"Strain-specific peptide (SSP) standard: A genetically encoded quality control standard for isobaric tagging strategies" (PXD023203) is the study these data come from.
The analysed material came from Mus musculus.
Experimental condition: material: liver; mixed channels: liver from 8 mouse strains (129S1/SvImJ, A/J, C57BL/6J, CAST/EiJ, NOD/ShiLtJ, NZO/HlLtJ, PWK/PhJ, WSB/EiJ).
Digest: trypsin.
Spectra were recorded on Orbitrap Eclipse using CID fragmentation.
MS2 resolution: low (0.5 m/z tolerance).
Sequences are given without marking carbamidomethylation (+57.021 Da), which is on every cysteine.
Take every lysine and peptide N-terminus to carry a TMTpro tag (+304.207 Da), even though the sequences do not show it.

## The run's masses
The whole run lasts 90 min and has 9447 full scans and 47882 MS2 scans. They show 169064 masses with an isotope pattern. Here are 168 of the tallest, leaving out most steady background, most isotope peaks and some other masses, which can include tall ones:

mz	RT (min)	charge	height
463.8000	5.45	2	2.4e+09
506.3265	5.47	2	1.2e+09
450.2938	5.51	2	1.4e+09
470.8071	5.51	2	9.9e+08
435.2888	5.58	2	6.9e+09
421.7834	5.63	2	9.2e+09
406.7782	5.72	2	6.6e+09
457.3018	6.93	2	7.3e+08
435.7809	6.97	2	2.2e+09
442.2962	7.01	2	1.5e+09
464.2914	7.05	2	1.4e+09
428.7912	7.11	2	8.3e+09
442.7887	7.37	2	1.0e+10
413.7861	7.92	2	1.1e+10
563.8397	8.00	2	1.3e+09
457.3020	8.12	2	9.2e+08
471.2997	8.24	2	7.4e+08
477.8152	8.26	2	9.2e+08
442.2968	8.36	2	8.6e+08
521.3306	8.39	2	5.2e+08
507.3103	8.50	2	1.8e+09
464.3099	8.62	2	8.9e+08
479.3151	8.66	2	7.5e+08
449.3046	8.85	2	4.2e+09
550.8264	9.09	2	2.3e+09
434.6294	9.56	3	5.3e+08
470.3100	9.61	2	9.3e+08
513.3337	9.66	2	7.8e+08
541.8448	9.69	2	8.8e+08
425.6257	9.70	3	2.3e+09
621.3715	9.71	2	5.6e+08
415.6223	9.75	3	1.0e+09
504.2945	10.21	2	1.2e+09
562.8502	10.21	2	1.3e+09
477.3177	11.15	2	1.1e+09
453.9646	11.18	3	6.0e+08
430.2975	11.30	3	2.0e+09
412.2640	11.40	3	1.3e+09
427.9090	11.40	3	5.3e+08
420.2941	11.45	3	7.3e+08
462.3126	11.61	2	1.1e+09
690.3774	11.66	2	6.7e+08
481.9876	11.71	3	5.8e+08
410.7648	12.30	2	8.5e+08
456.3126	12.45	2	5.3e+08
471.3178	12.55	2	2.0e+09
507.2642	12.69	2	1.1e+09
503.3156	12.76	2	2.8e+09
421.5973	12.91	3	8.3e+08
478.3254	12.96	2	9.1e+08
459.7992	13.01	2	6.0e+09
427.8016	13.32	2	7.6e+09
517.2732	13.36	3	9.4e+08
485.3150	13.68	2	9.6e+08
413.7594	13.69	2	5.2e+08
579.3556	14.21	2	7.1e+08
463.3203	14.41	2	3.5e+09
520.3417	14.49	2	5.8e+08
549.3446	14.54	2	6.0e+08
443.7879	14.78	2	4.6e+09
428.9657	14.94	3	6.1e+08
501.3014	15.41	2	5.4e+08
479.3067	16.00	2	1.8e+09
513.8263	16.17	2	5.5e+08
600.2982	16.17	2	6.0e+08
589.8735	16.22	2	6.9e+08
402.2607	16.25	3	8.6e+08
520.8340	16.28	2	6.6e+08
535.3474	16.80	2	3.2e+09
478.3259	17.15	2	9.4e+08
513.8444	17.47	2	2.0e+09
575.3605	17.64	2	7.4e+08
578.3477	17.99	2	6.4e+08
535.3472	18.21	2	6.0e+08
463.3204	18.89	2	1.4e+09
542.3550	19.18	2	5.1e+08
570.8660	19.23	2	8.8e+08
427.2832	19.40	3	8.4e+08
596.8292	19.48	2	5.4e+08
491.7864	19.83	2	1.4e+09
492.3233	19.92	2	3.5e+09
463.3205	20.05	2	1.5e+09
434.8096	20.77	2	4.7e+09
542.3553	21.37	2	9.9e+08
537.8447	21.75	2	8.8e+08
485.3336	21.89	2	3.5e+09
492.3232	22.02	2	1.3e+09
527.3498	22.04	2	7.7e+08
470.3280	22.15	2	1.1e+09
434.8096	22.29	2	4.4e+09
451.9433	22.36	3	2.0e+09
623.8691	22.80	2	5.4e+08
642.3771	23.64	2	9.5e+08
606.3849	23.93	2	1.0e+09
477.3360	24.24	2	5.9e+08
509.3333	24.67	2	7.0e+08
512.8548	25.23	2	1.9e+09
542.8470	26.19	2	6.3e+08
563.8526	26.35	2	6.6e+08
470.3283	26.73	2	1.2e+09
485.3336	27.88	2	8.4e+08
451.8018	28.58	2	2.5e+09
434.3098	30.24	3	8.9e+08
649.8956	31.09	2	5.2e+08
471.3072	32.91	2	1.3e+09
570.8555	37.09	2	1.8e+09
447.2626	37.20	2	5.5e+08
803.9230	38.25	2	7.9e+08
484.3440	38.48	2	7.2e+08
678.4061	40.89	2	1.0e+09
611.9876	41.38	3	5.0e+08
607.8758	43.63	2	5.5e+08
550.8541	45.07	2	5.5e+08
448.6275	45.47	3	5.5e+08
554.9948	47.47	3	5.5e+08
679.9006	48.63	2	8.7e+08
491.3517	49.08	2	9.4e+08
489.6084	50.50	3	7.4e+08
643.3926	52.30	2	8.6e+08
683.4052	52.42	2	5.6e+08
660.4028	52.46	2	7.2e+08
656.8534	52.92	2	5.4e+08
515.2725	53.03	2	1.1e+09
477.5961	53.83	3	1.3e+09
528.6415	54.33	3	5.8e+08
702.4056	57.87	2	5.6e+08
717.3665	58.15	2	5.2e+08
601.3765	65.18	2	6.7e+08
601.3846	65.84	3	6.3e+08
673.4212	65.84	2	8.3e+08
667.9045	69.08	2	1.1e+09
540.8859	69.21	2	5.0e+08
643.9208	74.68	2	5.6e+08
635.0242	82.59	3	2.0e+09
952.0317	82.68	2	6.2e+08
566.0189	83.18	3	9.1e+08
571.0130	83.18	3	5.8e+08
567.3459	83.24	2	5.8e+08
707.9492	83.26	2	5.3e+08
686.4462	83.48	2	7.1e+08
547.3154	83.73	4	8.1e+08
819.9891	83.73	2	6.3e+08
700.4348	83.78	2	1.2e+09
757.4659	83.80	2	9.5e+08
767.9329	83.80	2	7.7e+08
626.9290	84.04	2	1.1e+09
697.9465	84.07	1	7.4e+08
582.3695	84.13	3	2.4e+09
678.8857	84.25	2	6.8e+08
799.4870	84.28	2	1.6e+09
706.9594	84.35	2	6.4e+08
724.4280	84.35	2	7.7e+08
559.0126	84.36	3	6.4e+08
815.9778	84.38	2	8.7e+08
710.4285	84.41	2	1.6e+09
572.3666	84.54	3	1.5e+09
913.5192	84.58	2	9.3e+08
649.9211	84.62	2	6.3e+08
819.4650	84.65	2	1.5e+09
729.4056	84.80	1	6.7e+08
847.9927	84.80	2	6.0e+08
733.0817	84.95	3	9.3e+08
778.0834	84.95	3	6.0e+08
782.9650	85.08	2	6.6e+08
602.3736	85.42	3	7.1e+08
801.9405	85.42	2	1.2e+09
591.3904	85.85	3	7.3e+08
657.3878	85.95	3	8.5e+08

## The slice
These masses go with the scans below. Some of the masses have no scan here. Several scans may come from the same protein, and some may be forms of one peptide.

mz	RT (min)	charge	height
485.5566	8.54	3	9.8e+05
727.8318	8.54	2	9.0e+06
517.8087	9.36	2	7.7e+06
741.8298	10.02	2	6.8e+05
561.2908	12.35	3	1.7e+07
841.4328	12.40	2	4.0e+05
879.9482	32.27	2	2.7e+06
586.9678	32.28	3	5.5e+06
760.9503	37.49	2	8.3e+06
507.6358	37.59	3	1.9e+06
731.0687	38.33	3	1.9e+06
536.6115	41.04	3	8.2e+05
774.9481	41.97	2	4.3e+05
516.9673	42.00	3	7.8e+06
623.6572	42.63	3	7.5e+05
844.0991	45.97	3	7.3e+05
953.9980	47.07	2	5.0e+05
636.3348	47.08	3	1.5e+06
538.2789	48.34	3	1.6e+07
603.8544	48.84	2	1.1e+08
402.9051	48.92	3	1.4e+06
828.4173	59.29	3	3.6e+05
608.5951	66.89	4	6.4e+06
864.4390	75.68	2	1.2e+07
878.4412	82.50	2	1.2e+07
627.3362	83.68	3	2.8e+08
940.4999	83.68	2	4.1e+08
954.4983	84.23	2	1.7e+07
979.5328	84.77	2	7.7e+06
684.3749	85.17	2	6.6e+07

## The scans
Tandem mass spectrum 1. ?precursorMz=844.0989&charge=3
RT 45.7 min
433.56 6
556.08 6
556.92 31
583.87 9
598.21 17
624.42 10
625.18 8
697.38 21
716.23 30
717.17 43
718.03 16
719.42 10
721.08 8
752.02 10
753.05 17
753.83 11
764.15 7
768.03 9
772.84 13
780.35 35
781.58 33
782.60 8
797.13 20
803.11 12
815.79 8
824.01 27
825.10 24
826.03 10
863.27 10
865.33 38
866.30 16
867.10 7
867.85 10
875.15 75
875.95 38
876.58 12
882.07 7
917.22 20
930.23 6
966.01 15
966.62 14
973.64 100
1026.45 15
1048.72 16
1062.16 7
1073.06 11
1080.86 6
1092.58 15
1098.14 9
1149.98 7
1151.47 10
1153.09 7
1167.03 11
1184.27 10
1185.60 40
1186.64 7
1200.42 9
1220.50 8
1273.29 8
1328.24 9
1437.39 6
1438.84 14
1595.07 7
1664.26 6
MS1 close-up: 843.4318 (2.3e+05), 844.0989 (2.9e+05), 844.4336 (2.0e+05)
Assignments: none
Peptide: no peptide assigned

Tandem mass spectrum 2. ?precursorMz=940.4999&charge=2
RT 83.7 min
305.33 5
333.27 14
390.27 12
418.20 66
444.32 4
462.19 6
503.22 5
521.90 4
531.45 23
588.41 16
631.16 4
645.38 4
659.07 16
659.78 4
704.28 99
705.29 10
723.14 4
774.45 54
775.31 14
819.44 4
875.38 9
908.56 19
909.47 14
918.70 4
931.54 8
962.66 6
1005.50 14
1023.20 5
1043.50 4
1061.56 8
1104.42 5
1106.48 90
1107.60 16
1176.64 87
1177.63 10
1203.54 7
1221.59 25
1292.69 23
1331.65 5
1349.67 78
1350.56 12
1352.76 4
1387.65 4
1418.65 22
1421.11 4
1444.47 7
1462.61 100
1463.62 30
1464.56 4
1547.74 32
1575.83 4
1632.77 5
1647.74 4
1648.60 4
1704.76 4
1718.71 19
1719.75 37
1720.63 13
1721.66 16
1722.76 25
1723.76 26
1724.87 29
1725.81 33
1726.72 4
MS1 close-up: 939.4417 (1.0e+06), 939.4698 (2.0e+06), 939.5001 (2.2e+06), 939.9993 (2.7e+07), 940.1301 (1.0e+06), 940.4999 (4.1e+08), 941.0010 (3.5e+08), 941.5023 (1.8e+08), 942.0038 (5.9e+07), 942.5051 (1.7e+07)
Assignments:
mz,ion
333.27,y3
390.27,a1
418.20,b1
444.32,y4-H2O
462.19,y4
531.45,b2
588.41,b3
704.28,y6
705.29,y6 isotope
774.45,b5
775.31,b5 isotope
819.44,y7
875.38,b6
931.54,precursor-H2O^2
962.66,b7
1005.50,y9
1043.50,b8-H2O
1061.56,b8
1106.48,y10
1107.60,y10 isotope
1176.64,b9
1177.63,b9 isotope
1203.54,y11-H2O
1221.59,y11
1292.69,y12
1331.65,y13-H2O
1349.67,y13
1350.56,y13 isotope
1418.65,b11
1462.61,y14
1463.62,y14 isotope
1547.74,b12
Peptide: ILGADTSVDLEETGR
Est. probability: 0.99
Protein: ATP synthase F(1) complex subunit alpha, mitochondrial (Atp5f1a, Q03265)

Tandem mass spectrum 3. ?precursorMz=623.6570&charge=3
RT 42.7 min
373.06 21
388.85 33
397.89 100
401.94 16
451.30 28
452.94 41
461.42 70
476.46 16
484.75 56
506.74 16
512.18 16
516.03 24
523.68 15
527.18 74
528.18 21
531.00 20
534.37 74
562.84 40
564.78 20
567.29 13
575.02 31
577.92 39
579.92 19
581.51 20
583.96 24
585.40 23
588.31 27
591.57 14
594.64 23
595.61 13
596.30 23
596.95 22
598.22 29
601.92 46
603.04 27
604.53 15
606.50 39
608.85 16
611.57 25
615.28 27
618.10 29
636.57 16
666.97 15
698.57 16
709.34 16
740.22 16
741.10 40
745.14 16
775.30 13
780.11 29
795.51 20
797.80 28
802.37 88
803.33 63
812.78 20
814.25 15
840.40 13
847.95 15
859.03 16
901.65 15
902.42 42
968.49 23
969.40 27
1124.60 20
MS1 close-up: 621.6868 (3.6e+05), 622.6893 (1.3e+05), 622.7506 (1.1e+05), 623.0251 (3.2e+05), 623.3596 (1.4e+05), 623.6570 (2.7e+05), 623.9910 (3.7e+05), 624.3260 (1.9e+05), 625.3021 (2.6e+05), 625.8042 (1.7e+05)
Assignments: none
Peptide: unidentified

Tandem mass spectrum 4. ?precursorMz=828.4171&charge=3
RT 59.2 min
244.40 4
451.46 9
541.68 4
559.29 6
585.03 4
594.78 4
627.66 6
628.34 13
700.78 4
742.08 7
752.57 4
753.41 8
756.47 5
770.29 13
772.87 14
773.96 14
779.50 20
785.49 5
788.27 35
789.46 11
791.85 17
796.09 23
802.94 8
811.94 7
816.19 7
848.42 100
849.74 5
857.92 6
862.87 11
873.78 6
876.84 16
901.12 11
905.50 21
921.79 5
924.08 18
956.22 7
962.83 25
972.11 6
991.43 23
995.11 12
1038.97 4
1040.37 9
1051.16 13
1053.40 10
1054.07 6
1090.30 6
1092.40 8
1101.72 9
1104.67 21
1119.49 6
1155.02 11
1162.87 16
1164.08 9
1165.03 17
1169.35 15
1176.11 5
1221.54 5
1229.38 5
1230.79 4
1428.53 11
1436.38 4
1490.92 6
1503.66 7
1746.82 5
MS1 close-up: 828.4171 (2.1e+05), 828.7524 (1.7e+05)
Assignments:
mz,ion
559.29,y5
628.34,b5^2
756.47,b7^2
770.29,y8-H2O
788.27,y8
789.46,y8 isotope
791.85,b8^2
848.42,b9^2
876.84,b10^2
905.50,b11^2
962.83,b12^2
991.43,b13^2
1040.37,b14^2
1104.67,b15^2
1169.35,b16^2
1229.38,y12
1746.82,y16
Peptide: KPCPYEQALGGDGPEEQ
Est. probability: 0.99
Protein: Protein unc-93 homolog B1 (Unc93b1, Q8VCW4)

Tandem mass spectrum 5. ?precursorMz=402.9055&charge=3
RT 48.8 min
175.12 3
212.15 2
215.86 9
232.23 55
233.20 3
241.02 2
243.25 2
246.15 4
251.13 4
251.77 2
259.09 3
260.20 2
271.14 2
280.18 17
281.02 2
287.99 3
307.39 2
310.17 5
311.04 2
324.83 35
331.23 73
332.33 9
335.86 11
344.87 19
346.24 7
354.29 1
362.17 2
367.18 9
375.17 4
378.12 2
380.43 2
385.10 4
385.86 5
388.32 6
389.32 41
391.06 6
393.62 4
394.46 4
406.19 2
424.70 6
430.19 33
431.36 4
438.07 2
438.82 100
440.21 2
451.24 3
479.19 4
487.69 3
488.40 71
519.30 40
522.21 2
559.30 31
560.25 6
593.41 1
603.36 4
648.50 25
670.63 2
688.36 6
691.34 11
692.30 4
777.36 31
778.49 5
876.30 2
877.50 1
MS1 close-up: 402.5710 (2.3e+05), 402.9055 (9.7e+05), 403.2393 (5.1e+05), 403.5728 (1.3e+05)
Assignments:
mz,ion
175.12,y1
215.86,y4^2
232.23,y2
280.18,y5^2
324.83,b3^2
331.23,y3
335.86,y6-H2O^2
344.87,y6^2
389.32,b4^2
406.19,b1
430.19,y4
431.36,y4 isotope
438.82,b5^2
488.40,b6^2
519.30,b2
559.30,y5
560.25,y5 isotope
648.50,b3
688.36,y6
777.36,b4
778.49,b4 isotope
Peptide: TIEEVVGR
Est. probability: 0.99
Protein: Aldehyde dehydrogenase, mitochondrial (Aldh2, P47738)

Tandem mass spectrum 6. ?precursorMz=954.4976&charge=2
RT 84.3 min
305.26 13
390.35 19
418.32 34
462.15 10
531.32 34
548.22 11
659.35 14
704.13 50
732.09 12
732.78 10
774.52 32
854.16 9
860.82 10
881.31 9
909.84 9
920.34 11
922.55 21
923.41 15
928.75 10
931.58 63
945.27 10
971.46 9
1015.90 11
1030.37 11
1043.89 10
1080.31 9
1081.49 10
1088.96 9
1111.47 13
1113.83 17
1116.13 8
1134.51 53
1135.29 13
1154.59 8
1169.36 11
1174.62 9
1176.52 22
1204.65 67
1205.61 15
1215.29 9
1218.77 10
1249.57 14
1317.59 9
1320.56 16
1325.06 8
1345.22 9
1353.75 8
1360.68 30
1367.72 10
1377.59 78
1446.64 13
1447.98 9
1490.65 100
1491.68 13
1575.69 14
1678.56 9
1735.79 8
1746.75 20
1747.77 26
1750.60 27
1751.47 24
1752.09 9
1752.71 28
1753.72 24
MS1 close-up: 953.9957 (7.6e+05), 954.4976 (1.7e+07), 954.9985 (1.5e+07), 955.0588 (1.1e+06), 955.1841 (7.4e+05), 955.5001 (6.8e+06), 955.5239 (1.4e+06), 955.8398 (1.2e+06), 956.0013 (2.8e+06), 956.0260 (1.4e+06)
Against scan 2, this peptide measures about 28.00 Da heavier. Shared peaks include scan 2's b1, b2, b5, y4 and y6. Moved by the same mass: that scan's b9 to 1204.65, b11 to 1446.64, b12 to 1575.69, y10 to 1134.51, y11 to 1249.57.
Assignments:
mz,ion
390.35,a1
418.32,b1
462.15,y4
531.32,b2
659.35,b4
704.13,y6
774.52,b5
945.27,precursor-H2O^2
1134.51,y10
1204.65,b9
1205.61,b9 isotope
1249.57,y11
1317.59,b10
1320.56,y12
1377.59,y13
1446.64,b11
1490.65,y14
1491.68,y14 isotope
1575.69,b12
Peptide: ILGADTS(+27.99)VDLEETGR
Est. probability: 0.50
Alternatives: ILGADT(+27.99)SVDLEETGR, 0.35
The peaks do not settle the modification site.
Protein: ATP synthase F(1) complex subunit alpha, mitochondrial (Atp5f1a, Q03265)

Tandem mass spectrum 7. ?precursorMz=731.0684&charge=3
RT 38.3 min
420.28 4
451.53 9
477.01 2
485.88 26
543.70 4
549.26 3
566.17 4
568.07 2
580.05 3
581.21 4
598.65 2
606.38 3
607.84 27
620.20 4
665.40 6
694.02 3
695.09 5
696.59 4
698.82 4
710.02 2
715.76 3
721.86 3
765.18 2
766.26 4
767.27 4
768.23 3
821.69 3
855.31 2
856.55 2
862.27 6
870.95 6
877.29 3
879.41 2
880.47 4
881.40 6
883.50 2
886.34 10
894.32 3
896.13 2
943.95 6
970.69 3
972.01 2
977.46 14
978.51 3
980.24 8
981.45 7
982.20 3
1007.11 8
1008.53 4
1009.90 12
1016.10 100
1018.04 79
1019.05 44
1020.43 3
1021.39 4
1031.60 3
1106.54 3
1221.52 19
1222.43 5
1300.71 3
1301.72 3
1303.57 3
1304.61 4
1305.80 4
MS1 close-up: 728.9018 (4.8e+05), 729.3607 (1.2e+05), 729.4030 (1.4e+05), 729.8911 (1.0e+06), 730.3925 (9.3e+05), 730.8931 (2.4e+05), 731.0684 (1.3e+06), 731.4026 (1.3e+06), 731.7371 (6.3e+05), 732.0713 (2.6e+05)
Assignments:
mz,ion
420.28,b1
451.53,y1
485.88,y3^2
549.26,b2
607.84,y5^2
620.20,b3
665.40,y6^2
870.95,b10^2
883.50,y2
886.34,y10^2
970.69,y3
977.46,b6
978.51,b6 isotope
1106.54,b7
1221.52,b8
1222.43,b8 isotope
Peptide: DEALEDEDSKK
Est. probability: 0.99
Protein: Eukaryotic translation initiation factor 2 subunit 2 (Eif2s2, Q99L45)

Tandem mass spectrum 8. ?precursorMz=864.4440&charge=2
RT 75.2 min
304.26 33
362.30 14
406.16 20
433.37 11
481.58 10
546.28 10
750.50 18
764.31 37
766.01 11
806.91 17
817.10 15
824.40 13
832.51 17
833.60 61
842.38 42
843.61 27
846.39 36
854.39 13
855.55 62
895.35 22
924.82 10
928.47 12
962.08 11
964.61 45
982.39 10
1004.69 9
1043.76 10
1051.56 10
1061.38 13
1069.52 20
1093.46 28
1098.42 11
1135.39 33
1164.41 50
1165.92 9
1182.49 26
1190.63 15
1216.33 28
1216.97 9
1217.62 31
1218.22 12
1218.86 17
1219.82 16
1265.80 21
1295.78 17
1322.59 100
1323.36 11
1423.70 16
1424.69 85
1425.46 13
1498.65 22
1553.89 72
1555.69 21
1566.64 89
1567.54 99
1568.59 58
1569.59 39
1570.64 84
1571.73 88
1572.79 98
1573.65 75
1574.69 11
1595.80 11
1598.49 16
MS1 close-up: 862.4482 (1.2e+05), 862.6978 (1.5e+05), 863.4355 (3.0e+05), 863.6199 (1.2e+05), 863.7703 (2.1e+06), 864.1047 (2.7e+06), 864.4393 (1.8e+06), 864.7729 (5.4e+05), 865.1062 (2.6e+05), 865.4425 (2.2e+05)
Assignments:
mz,ion
304.26,y2
406.16,b1
433.37,y3
546.28,y4 or b3-H2O
764.31,b5
833.60,y7
855.55,precursor-H2O^2
895.35,b6
964.61,y8
982.39,b7
1051.56,b8-H2O
1069.52,b8
1093.46,y9
1164.41,y10
1182.49,b9
1265.80,y11
1295.78,b10
1322.59,y12
1424.69,b11
1553.89,b12
Peptide: TGTAEMSSILEER
Est. probability: 0.99
Protein: ATP synthase F(1) complex subunit alpha, mitochondrial (Atp5f1a, Q03265)

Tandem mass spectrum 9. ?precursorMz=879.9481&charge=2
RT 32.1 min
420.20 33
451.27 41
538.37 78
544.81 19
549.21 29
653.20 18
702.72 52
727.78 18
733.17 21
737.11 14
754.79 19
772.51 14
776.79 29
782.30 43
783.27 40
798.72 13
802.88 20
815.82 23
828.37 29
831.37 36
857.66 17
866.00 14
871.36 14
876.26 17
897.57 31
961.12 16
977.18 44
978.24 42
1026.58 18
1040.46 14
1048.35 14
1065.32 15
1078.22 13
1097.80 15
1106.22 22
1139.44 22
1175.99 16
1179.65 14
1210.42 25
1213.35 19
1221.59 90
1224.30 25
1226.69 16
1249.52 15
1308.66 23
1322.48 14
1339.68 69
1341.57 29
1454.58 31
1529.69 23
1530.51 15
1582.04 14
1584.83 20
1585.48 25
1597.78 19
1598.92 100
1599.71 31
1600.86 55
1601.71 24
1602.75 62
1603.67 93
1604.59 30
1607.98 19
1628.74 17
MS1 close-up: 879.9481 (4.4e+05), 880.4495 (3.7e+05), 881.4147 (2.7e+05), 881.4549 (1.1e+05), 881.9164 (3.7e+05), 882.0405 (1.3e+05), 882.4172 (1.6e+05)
Against scan 7, the neutral mass is about 432.30 Da lighter. Recurring here: that scan's b1, b2, b8 and y1. Shifted by that mass: that scan's y3 to 538.37 (y2 here).
Assignments:
mz,ion
420.20,b1
451.27,y1
538.37,y2
549.21,b2
653.20,y3
733.17,b4
782.30,y4
897.57,y5
1026.58,y6
1139.44,y7
1210.42,y8
1221.59,b8
1308.66,b9
1339.68,y9
Peptide: DEALEDEDSK
Est. probability: 0.99
Protein: Eukaryotic translation initiation factor 2 subunit 2 (Eif2s2, Q99L45)

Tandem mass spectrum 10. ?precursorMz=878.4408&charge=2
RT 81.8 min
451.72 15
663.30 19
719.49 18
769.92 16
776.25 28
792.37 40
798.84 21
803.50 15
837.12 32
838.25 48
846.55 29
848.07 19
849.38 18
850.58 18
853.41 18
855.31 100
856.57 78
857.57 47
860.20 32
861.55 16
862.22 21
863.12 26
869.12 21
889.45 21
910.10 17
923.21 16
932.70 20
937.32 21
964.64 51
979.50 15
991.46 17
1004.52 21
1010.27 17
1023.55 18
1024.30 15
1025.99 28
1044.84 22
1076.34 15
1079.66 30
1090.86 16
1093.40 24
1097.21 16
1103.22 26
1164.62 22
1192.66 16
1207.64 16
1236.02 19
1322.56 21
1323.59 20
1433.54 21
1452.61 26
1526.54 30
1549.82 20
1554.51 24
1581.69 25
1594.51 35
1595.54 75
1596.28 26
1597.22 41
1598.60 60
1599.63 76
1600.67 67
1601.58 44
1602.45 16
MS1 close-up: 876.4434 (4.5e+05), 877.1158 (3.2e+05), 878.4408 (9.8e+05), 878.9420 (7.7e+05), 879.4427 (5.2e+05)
Relative to scan 8, the neutral mass is about 27.99 Da heavier. Recurring here: that scan's y8, y9, y10 and y12. Moved by the same mass: that scan's b5 to 792.37, b7 to 1010.27, b11 to 1452.61, b12 to 1581.69.
Assignments:
mz,ion
663.30,b4
792.37,b5
964.64,y8
1010.27,b7
1093.40,y9
1164.62,y10
1192.66,b9-H2O
1322.56,y12
1452.61,b11
1581.69,b12
Peptide: T(+27.99)GTAEMSSILEER
Est. probability: 0.80
Alternatives: TGT(+27.99)AEMSSILEER, 0.05
The peaks do not settle the modification site.
Protein: ATP synthase F(1) complex subunit alpha, mitochondrial (Atp5f1a, Q03265)

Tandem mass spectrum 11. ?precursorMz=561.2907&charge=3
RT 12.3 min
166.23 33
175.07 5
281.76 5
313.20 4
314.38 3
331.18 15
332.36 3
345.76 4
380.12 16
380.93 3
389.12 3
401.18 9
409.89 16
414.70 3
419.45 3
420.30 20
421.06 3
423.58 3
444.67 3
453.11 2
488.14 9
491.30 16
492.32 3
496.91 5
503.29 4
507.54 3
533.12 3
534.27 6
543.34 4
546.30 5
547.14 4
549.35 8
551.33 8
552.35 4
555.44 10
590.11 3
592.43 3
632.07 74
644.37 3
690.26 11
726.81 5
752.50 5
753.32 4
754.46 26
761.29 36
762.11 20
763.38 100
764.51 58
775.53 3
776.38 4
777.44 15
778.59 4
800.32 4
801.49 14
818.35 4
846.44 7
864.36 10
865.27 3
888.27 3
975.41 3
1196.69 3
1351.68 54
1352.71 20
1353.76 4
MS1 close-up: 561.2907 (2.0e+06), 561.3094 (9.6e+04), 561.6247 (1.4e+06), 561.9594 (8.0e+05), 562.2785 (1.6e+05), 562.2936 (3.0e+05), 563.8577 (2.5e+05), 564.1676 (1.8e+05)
Assignments:
mz,ion
166.23,y2^2
175.07,y1
313.20,y2-H2O
331.18,y2
401.18,y7-NH3^2 or y7-H2O^2
409.89,y7^2
420.30,b1
491.30,b2
492.32,b2 isotope
496.91,y9^2
503.29,y4
534.27,a3
555.44,precursor-H2O^3
632.07,y12^2
690.26,b4
754.46,b12^2
777.44,b5
778.59,b5 isotope
801.49,y7-NH3
818.35,y7
846.44,b6-H2O
864.36,b6
865.27,b6 isotope
1351.68,b11
1352.71,b11 isotope
Peptide: DAAQSSPAFGDRR
Est. probability: 0.99
Protein: Delta-aminolevulinic acid dehydratase (Alad, P10518)

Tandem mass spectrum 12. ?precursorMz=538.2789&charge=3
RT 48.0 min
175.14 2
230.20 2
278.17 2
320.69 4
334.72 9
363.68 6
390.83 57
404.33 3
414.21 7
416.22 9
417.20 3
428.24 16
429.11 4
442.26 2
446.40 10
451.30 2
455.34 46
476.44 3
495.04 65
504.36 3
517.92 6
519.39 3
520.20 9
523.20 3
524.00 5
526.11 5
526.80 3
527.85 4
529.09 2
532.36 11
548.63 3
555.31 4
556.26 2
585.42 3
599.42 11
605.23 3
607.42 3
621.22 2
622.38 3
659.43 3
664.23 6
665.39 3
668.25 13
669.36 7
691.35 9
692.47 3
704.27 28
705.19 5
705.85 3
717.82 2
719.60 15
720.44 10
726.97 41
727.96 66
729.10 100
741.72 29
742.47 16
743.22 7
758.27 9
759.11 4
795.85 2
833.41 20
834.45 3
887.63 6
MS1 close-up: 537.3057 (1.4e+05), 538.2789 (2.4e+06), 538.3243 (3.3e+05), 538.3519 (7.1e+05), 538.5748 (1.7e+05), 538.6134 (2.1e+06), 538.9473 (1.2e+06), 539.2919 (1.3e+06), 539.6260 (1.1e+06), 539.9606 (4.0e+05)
Assignments:
mz,ion
175.14,y1
390.83,y8^2
404.33,b1
416.22,y4
417.20,y4 isotope
446.40,y9-H2O^2
455.34,y9^2
495.04,b7^2
532.36,precursor-H2O^3
599.42,b9^2
605.23,y12^2
691.35,b11^2
704.27,b4
705.19,b4 isotope
719.60,b12^2
833.41,b5
834.45,b5 isotope
Peptide: VNADEVGGEALGR, carrying a sodium ion in place of a proton (+21.982 Da) at an undetermined site
Est. probability: 0.90
Protein: a variant or close relative of Hemoglobin subunit beta-1 (Hbb-b1, P02088)

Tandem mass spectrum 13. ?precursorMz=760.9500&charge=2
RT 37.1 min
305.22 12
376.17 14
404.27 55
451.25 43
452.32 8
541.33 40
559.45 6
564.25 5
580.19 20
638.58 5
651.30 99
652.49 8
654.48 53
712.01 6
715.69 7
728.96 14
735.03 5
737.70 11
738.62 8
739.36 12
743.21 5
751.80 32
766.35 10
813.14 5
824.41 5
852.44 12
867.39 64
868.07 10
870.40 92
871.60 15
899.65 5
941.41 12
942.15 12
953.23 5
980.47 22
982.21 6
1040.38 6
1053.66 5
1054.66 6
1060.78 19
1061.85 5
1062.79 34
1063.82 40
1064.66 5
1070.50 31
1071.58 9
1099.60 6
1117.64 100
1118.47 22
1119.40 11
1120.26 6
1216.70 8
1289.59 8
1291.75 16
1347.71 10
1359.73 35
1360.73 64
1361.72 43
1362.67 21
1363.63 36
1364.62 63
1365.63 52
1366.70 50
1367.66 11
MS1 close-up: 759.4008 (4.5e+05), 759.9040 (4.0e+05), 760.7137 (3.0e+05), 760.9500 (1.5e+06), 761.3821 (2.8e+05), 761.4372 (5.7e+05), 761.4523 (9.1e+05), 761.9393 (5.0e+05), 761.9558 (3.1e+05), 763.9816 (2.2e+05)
Assignments:
mz,ion
376.17,a1
404.27,b1
451.25,y1
452.32,y1 isotope
541.33,b2
559.45,y7^2
580.19,y2
651.30,y3
652.49,y3 isotope
654.48,b3
751.80,precursor-H2O^2
766.35,y4
852.44,b5-H2O
867.39,y5
870.40,b5
871.60,b5 isotope
941.41,b6
980.47,y6
1070.50,b7
1071.58,b7 isotope
1099.60,y7-H2O
1117.64,y7
1118.47,y7 isotope
Peptide: VHLTDAEK
Est. probability: 0.99
Protein: Hemoglobin subunit beta-1 (Hbb-b1, P02088) (or a close relative)

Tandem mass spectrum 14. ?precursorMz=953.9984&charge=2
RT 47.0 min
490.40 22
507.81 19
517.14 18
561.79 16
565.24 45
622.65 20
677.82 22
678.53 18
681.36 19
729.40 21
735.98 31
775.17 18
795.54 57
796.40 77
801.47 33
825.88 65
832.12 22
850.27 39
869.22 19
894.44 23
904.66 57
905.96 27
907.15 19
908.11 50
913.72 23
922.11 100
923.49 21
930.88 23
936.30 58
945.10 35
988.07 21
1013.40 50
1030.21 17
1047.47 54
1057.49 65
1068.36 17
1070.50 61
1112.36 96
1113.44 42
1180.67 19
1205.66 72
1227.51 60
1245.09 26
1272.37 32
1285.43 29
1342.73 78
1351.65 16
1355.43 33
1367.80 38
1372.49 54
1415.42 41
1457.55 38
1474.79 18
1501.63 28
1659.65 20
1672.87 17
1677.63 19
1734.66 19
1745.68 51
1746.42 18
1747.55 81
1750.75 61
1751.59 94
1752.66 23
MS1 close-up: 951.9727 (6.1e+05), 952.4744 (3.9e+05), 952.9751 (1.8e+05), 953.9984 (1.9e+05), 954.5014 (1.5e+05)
Assignments:
mz,ion
517.14,b2-H2O
565.24,y2
677.82,y9-H2O^2
795.54,y4
850.27,b5
894.44,y5
945.10,precursor-H2O^2
1013.40,b6
1057.49,y6
1112.36,b7
1113.44,b7 isotope
1227.51,b8
1285.43,y8
1342.73,b9
1372.49,y9
1501.63,y10
Peptide: TESVEYVDDNK
Est. probability: 0.99
Protein: Phosphatidylcholine-sterol acyltransferase (Lcat, P16301)

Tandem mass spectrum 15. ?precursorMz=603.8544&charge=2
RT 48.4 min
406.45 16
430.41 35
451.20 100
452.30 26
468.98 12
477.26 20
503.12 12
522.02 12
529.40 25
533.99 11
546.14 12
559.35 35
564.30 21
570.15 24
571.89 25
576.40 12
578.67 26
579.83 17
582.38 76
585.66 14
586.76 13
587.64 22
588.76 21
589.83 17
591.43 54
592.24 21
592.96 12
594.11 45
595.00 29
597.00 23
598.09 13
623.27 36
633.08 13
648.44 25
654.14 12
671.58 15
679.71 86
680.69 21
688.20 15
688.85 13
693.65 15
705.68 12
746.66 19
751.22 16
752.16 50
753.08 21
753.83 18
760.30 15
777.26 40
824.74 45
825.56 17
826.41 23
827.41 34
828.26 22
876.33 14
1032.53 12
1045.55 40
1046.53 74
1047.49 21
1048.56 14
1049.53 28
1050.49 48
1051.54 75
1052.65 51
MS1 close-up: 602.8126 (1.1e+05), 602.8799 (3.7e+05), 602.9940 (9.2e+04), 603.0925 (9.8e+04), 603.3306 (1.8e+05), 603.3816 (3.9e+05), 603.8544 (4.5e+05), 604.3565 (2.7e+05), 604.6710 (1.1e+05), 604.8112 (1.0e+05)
Same neutral mass as scan 5, at another charge and at about the same time. Recurring here: scan 5's b1, b3, y4, y5 and y6.
Assignments:
mz,ion
406.45,b1
430.41,y4
559.35,y5
648.44,b3
688.20,y6
1032.53,b7
Peptide: TIEEVVGR
Est. probability: 0.90
Protein: Aldehyde dehydrogenase, mitochondrial (Aldh2, P47738)

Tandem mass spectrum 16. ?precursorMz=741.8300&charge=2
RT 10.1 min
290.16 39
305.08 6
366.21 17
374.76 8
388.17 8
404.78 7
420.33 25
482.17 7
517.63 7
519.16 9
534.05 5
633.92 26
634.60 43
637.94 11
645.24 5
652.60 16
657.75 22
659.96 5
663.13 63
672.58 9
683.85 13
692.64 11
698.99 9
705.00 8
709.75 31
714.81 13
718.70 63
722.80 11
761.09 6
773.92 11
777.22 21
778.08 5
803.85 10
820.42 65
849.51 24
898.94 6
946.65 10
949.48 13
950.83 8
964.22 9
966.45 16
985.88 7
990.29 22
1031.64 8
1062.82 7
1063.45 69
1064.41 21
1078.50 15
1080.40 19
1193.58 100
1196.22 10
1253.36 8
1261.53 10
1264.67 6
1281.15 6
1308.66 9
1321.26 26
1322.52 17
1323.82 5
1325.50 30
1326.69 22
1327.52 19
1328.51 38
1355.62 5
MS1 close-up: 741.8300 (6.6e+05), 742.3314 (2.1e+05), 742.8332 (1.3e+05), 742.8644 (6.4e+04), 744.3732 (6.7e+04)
Assignments:
mz,ion
290.16,y2
388.17,y3-NH3
420.33,b1
519.16,b2
534.05,y4
634.60,b3
645.24,y5-H2O
663.13,y5
820.42,b5
849.51,y7
949.48,b6
964.22,y8
1063.45,y9
1064.41,y9 isotope
1078.50,b7
1193.58,b8
1308.66,b9
Peptide: DVDADEEDS(+27.99)R
Est. probability: 0.90
Protein: Eukaryotic translation initiation factor 2 subunit 2 (Eif2s2, Q99L45)

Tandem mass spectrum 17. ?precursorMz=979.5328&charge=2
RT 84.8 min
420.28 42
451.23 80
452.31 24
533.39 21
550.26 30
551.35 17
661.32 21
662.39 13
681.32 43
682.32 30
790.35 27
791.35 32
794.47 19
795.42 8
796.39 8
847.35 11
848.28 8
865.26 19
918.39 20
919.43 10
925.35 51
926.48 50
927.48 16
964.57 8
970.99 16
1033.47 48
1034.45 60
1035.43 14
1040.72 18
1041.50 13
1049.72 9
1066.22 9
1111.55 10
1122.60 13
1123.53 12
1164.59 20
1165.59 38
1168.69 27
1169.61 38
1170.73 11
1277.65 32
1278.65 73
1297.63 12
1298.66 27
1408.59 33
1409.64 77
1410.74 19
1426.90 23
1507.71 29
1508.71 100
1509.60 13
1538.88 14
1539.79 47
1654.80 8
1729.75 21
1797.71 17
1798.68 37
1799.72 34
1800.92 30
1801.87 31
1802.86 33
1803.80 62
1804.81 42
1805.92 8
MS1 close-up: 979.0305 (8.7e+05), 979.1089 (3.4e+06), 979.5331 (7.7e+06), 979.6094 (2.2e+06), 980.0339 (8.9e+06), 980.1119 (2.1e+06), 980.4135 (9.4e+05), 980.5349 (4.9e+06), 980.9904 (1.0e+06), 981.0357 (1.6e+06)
Assignments:
mz,ion
420.28,b1
451.23,y1
452.31,y1 isotope
533.39,b2
550.26,y2
661.32,b3
681.32,y3
790.35,b4
794.47,y4
795.42,y4 isotope
847.35,b5
918.39,b6
919.43,b6 isotope
925.35,y5
1033.47,b7
1111.55,y7
1164.59,b8
1168.69,y8
1277.65,b9
1297.63,y9
1408.59,b10
1507.71,b11
1538.88,y11
Peptide: DIQEGADMLMVK
Est. probability: 0.99
Protein: Delta-aminolevulinic acid dehydratase (Alad, P10518)

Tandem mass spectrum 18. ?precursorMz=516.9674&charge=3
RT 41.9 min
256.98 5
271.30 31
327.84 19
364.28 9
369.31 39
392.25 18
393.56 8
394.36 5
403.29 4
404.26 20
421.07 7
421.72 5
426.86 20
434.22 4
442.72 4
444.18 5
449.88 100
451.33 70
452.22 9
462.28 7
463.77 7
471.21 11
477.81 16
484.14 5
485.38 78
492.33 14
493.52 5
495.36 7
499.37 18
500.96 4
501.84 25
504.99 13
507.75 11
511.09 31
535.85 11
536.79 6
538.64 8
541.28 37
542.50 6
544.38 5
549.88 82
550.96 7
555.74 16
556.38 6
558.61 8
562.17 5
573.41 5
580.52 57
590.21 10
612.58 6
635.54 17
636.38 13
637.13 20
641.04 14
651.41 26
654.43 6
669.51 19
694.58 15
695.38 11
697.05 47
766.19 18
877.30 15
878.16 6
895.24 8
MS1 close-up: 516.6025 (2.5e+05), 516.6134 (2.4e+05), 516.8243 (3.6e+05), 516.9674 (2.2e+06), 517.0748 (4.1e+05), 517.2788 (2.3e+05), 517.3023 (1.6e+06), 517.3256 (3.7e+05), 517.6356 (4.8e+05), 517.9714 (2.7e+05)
Compared with scan 13, the neutral mass is about 27.99 Da heavier. Shared peaks include that scan's b1, b2, b3, y1, y2 and y3. Moved by the same mass, divided by the ion's charge: scan 13's y7^2 to 573.41.
Assignments:
mz,ion
271.30,b2^2
327.84,b3^2
392.25,b4^2
404.26,b1
449.88,b5^2
451.33,y1
452.22,y1 isotope
485.38,b6^2
504.99,y6^2
511.09,precursor-H2O^3
541.28,b2
549.88,b7^2
573.41,y7^2
580.52,y2
651.41,y3
654.43,b3
Peptide: VHLT(+27.99)DAEK
Est. probability: 0.90
Protein: Hemoglobin subunit beta-1 (Hbb-b1, P02088) (or a close relative)

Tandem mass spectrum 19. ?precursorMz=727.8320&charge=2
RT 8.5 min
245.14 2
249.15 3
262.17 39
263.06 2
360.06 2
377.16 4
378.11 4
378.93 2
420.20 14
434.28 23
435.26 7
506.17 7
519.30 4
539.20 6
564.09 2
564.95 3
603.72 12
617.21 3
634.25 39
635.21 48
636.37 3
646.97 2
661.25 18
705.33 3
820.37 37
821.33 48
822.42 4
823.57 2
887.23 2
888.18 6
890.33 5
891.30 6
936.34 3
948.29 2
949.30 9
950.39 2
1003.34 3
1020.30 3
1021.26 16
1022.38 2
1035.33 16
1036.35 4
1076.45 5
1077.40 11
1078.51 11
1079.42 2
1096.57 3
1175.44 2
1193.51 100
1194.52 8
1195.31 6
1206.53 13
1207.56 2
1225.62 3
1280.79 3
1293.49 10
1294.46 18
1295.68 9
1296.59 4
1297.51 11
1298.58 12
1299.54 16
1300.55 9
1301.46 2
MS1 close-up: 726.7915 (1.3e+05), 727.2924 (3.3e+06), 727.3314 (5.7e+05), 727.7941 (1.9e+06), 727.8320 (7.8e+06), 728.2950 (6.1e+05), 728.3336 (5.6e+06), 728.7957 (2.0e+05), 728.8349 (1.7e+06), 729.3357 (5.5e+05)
Compared with scan 16, the neutral mass is about 28.00 Da lighter. Recurring here: scan 16's b1, b2, b3, b5, b6 and b8. Shifted by that mass: that scan's y2 to 262.17, y4 to 506.17, y5 to 635.21, y7 to 821.33, y8 to 936.34.
Assignments:
mz,ion
245.14,y2-NH3
262.17,y2
360.06,y3-NH3
377.16,y3
420.20,b1
506.17,y4
519.30,b2
617.21,y5-H2O
634.25,b3
635.21,y5
636.37,y5 isotope
705.33,b4
820.37,b5
821.33,y7
822.42,y7 isotope
936.34,y8
949.30,b6
950.39,b6 isotope
1035.33,y9
1036.35,y9 isotope
1175.44,b8-H2O
1193.51,b8
1194.52,b8 isotope
Peptide: DVDADEEDSR
Est. probability: 0.99
Protein: Eukaryotic translation initiation factor 2 subunit 2 (Eif2s2, Q99L45)

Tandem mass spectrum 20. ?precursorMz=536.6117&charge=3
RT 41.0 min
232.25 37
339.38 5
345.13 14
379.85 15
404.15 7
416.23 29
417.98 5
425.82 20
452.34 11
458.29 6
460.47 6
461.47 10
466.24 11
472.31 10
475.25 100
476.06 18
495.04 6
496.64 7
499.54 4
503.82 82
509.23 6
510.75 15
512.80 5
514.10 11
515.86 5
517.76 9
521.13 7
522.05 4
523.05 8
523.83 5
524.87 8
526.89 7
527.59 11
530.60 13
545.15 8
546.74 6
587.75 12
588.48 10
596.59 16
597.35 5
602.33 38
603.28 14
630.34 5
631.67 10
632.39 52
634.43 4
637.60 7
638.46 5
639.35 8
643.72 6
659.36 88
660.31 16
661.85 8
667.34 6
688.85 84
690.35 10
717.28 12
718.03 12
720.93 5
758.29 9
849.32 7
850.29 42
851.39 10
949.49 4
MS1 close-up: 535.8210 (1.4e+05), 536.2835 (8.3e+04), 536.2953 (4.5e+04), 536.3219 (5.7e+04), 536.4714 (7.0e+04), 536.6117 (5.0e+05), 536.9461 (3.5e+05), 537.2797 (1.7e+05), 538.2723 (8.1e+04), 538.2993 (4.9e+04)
Assignments:
mz,ion
232.25,y2
345.13,y3
379.85,y8^2
404.15,b1
416.23,y4
466.24,b6-H2O^2
475.25,b6^2
503.82,b7^2
530.60,precursor-H2O^3
587.75,b9-H2O^2
602.33,y6
603.28,y6 isotope
632.39,b10^2
659.36,y7
660.31,y7 isotope
688.85,b11^2
717.28,b12^2
758.29,y8
850.29,b5
851.39,b5 isotope
949.49,b6
Peptide: VN(+0.98)SDEVGGEALGR
Est. probability: 0.95
Protein: Hemoglobin subunit beta-1 (Hbb-b1, P02088) (or a close relative)

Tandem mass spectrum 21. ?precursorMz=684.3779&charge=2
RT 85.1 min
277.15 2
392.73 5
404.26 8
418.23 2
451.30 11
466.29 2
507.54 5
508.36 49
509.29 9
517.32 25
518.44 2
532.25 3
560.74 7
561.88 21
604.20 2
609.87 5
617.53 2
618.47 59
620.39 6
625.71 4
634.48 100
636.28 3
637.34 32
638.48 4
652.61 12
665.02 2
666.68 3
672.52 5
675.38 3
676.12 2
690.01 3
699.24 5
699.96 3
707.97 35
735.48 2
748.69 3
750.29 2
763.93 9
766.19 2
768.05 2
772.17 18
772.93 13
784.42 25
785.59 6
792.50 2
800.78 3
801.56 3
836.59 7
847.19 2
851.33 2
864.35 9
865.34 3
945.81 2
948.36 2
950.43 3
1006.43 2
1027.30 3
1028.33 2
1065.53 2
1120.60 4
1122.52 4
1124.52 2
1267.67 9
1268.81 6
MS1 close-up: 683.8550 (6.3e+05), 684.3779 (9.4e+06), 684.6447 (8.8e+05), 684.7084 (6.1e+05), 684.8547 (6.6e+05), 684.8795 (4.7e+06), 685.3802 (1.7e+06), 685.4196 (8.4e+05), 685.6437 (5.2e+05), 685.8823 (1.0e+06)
Assignments:
mz,ion
404.26,b1
418.23,y4
517.32,b2
518.44,b2 isotope
532.25,y5
618.47,b3
675.38,precursor-H2O^2
836.59,b5
950.43,b6
1065.53,b7
1122.52,b8
Peptide: VITAFNDGLN
Est. probability: 0.99
Protein: Hemoglobin subunit beta-1 (Hbb-b1, P02088) (or a close relative)

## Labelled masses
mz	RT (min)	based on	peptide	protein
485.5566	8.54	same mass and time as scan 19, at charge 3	DVDADEEDSR	Eif2s2
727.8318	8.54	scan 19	DVDADEEDSR	Eif2s2
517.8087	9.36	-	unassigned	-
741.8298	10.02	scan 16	DVDADEEDS(+27.99)R	Eif2s2
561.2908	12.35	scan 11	DAAQSSPAFGDRR	Alad
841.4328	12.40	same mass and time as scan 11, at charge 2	DAAQSSPAFGDRR	Alad
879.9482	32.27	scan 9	DEALEDEDSK	Eif2s2
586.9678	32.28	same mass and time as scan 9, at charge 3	DEALEDEDSK	Eif2s2
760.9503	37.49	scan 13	VHLTDAEK	Hbb-b1 (or a close relative)
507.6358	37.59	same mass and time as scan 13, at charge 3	VHLTDAEK	Hbb-b1 (or a close relative)
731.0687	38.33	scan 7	DEALEDEDSKK	Eif2s2
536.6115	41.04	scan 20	VN(+0.98)SDEVGGEALGR	Hbb-b1 (or a close relative)
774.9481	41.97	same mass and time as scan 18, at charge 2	VHLT(+27.99)DAEK	Hbb-b1 (or a close relative)
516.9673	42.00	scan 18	VHLT(+27.99)DAEK	Hbb-b1 (or a close relative)
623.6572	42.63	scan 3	unassigned	-
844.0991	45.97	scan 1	unassigned	-
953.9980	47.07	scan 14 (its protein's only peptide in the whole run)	TESVEYVDDNK	Lcat (rests on one peptide)
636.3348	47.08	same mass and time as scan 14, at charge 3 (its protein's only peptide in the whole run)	TESVEYVDDNK	Lcat (rests on one peptide)
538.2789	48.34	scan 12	VNADEVGGEALGR, carrying a sodium ion in place of a proton (+21.982 Da) at an undetermined site	a variant or close relative of Hbb-b1
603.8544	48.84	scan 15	TIEEVVGR	Aldh2
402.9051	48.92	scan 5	TIEEVVGR	Aldh2
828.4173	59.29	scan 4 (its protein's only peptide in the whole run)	KPCPYEQALGGDGPEEQ	Unc93b1 (rests on one peptide)
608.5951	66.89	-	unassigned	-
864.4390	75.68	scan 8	TGTAEMSSILEER	Atp5f1a
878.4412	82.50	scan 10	T(+27.99)GTAEMSSILEER (site uncertain)	Atp5f1a
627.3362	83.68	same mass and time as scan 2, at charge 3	ILGADTSVDLEETGR	Atp5f1a
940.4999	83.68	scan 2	ILGADTSVDLEETGR	Atp5f1a
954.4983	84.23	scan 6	ILGADTS(+27.99)VDLEETGR (site uncertain)	Atp5f1a
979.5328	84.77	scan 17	DIQEGADMLMVK	Alad
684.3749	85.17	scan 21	VITAFNDGLN	Hbb-b1 (or a close relative)

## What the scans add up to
- Scans 2, 6, 8 and 10: 2 peptides of ATP synthase F(1) complex subunit alpha, mitochondrial (Atp5f1a, Q03265). These scans cover residues 46-73 of its 553 residues.
- Scans 7, 9, 16 and 19: 3 peptides of Eukaryotic translation initiation factor 2 subunit 2 (Eif2s2, Q99L45). These scans cover residues 53-62 and 143-153 of its 331 residues.
- Scans 11 and 17: 2 peptides of Delta-aminolevulinic acid dehydratase (Alad, P10518). These scans cover residues 210-222 and 241-252 of its 330 residues.
- Scans 12, 13, 18, 20 and 21: 4 peptides of Hemoglobin subunit beta-1 (Hbb-b1, P02088) or of its close relatives.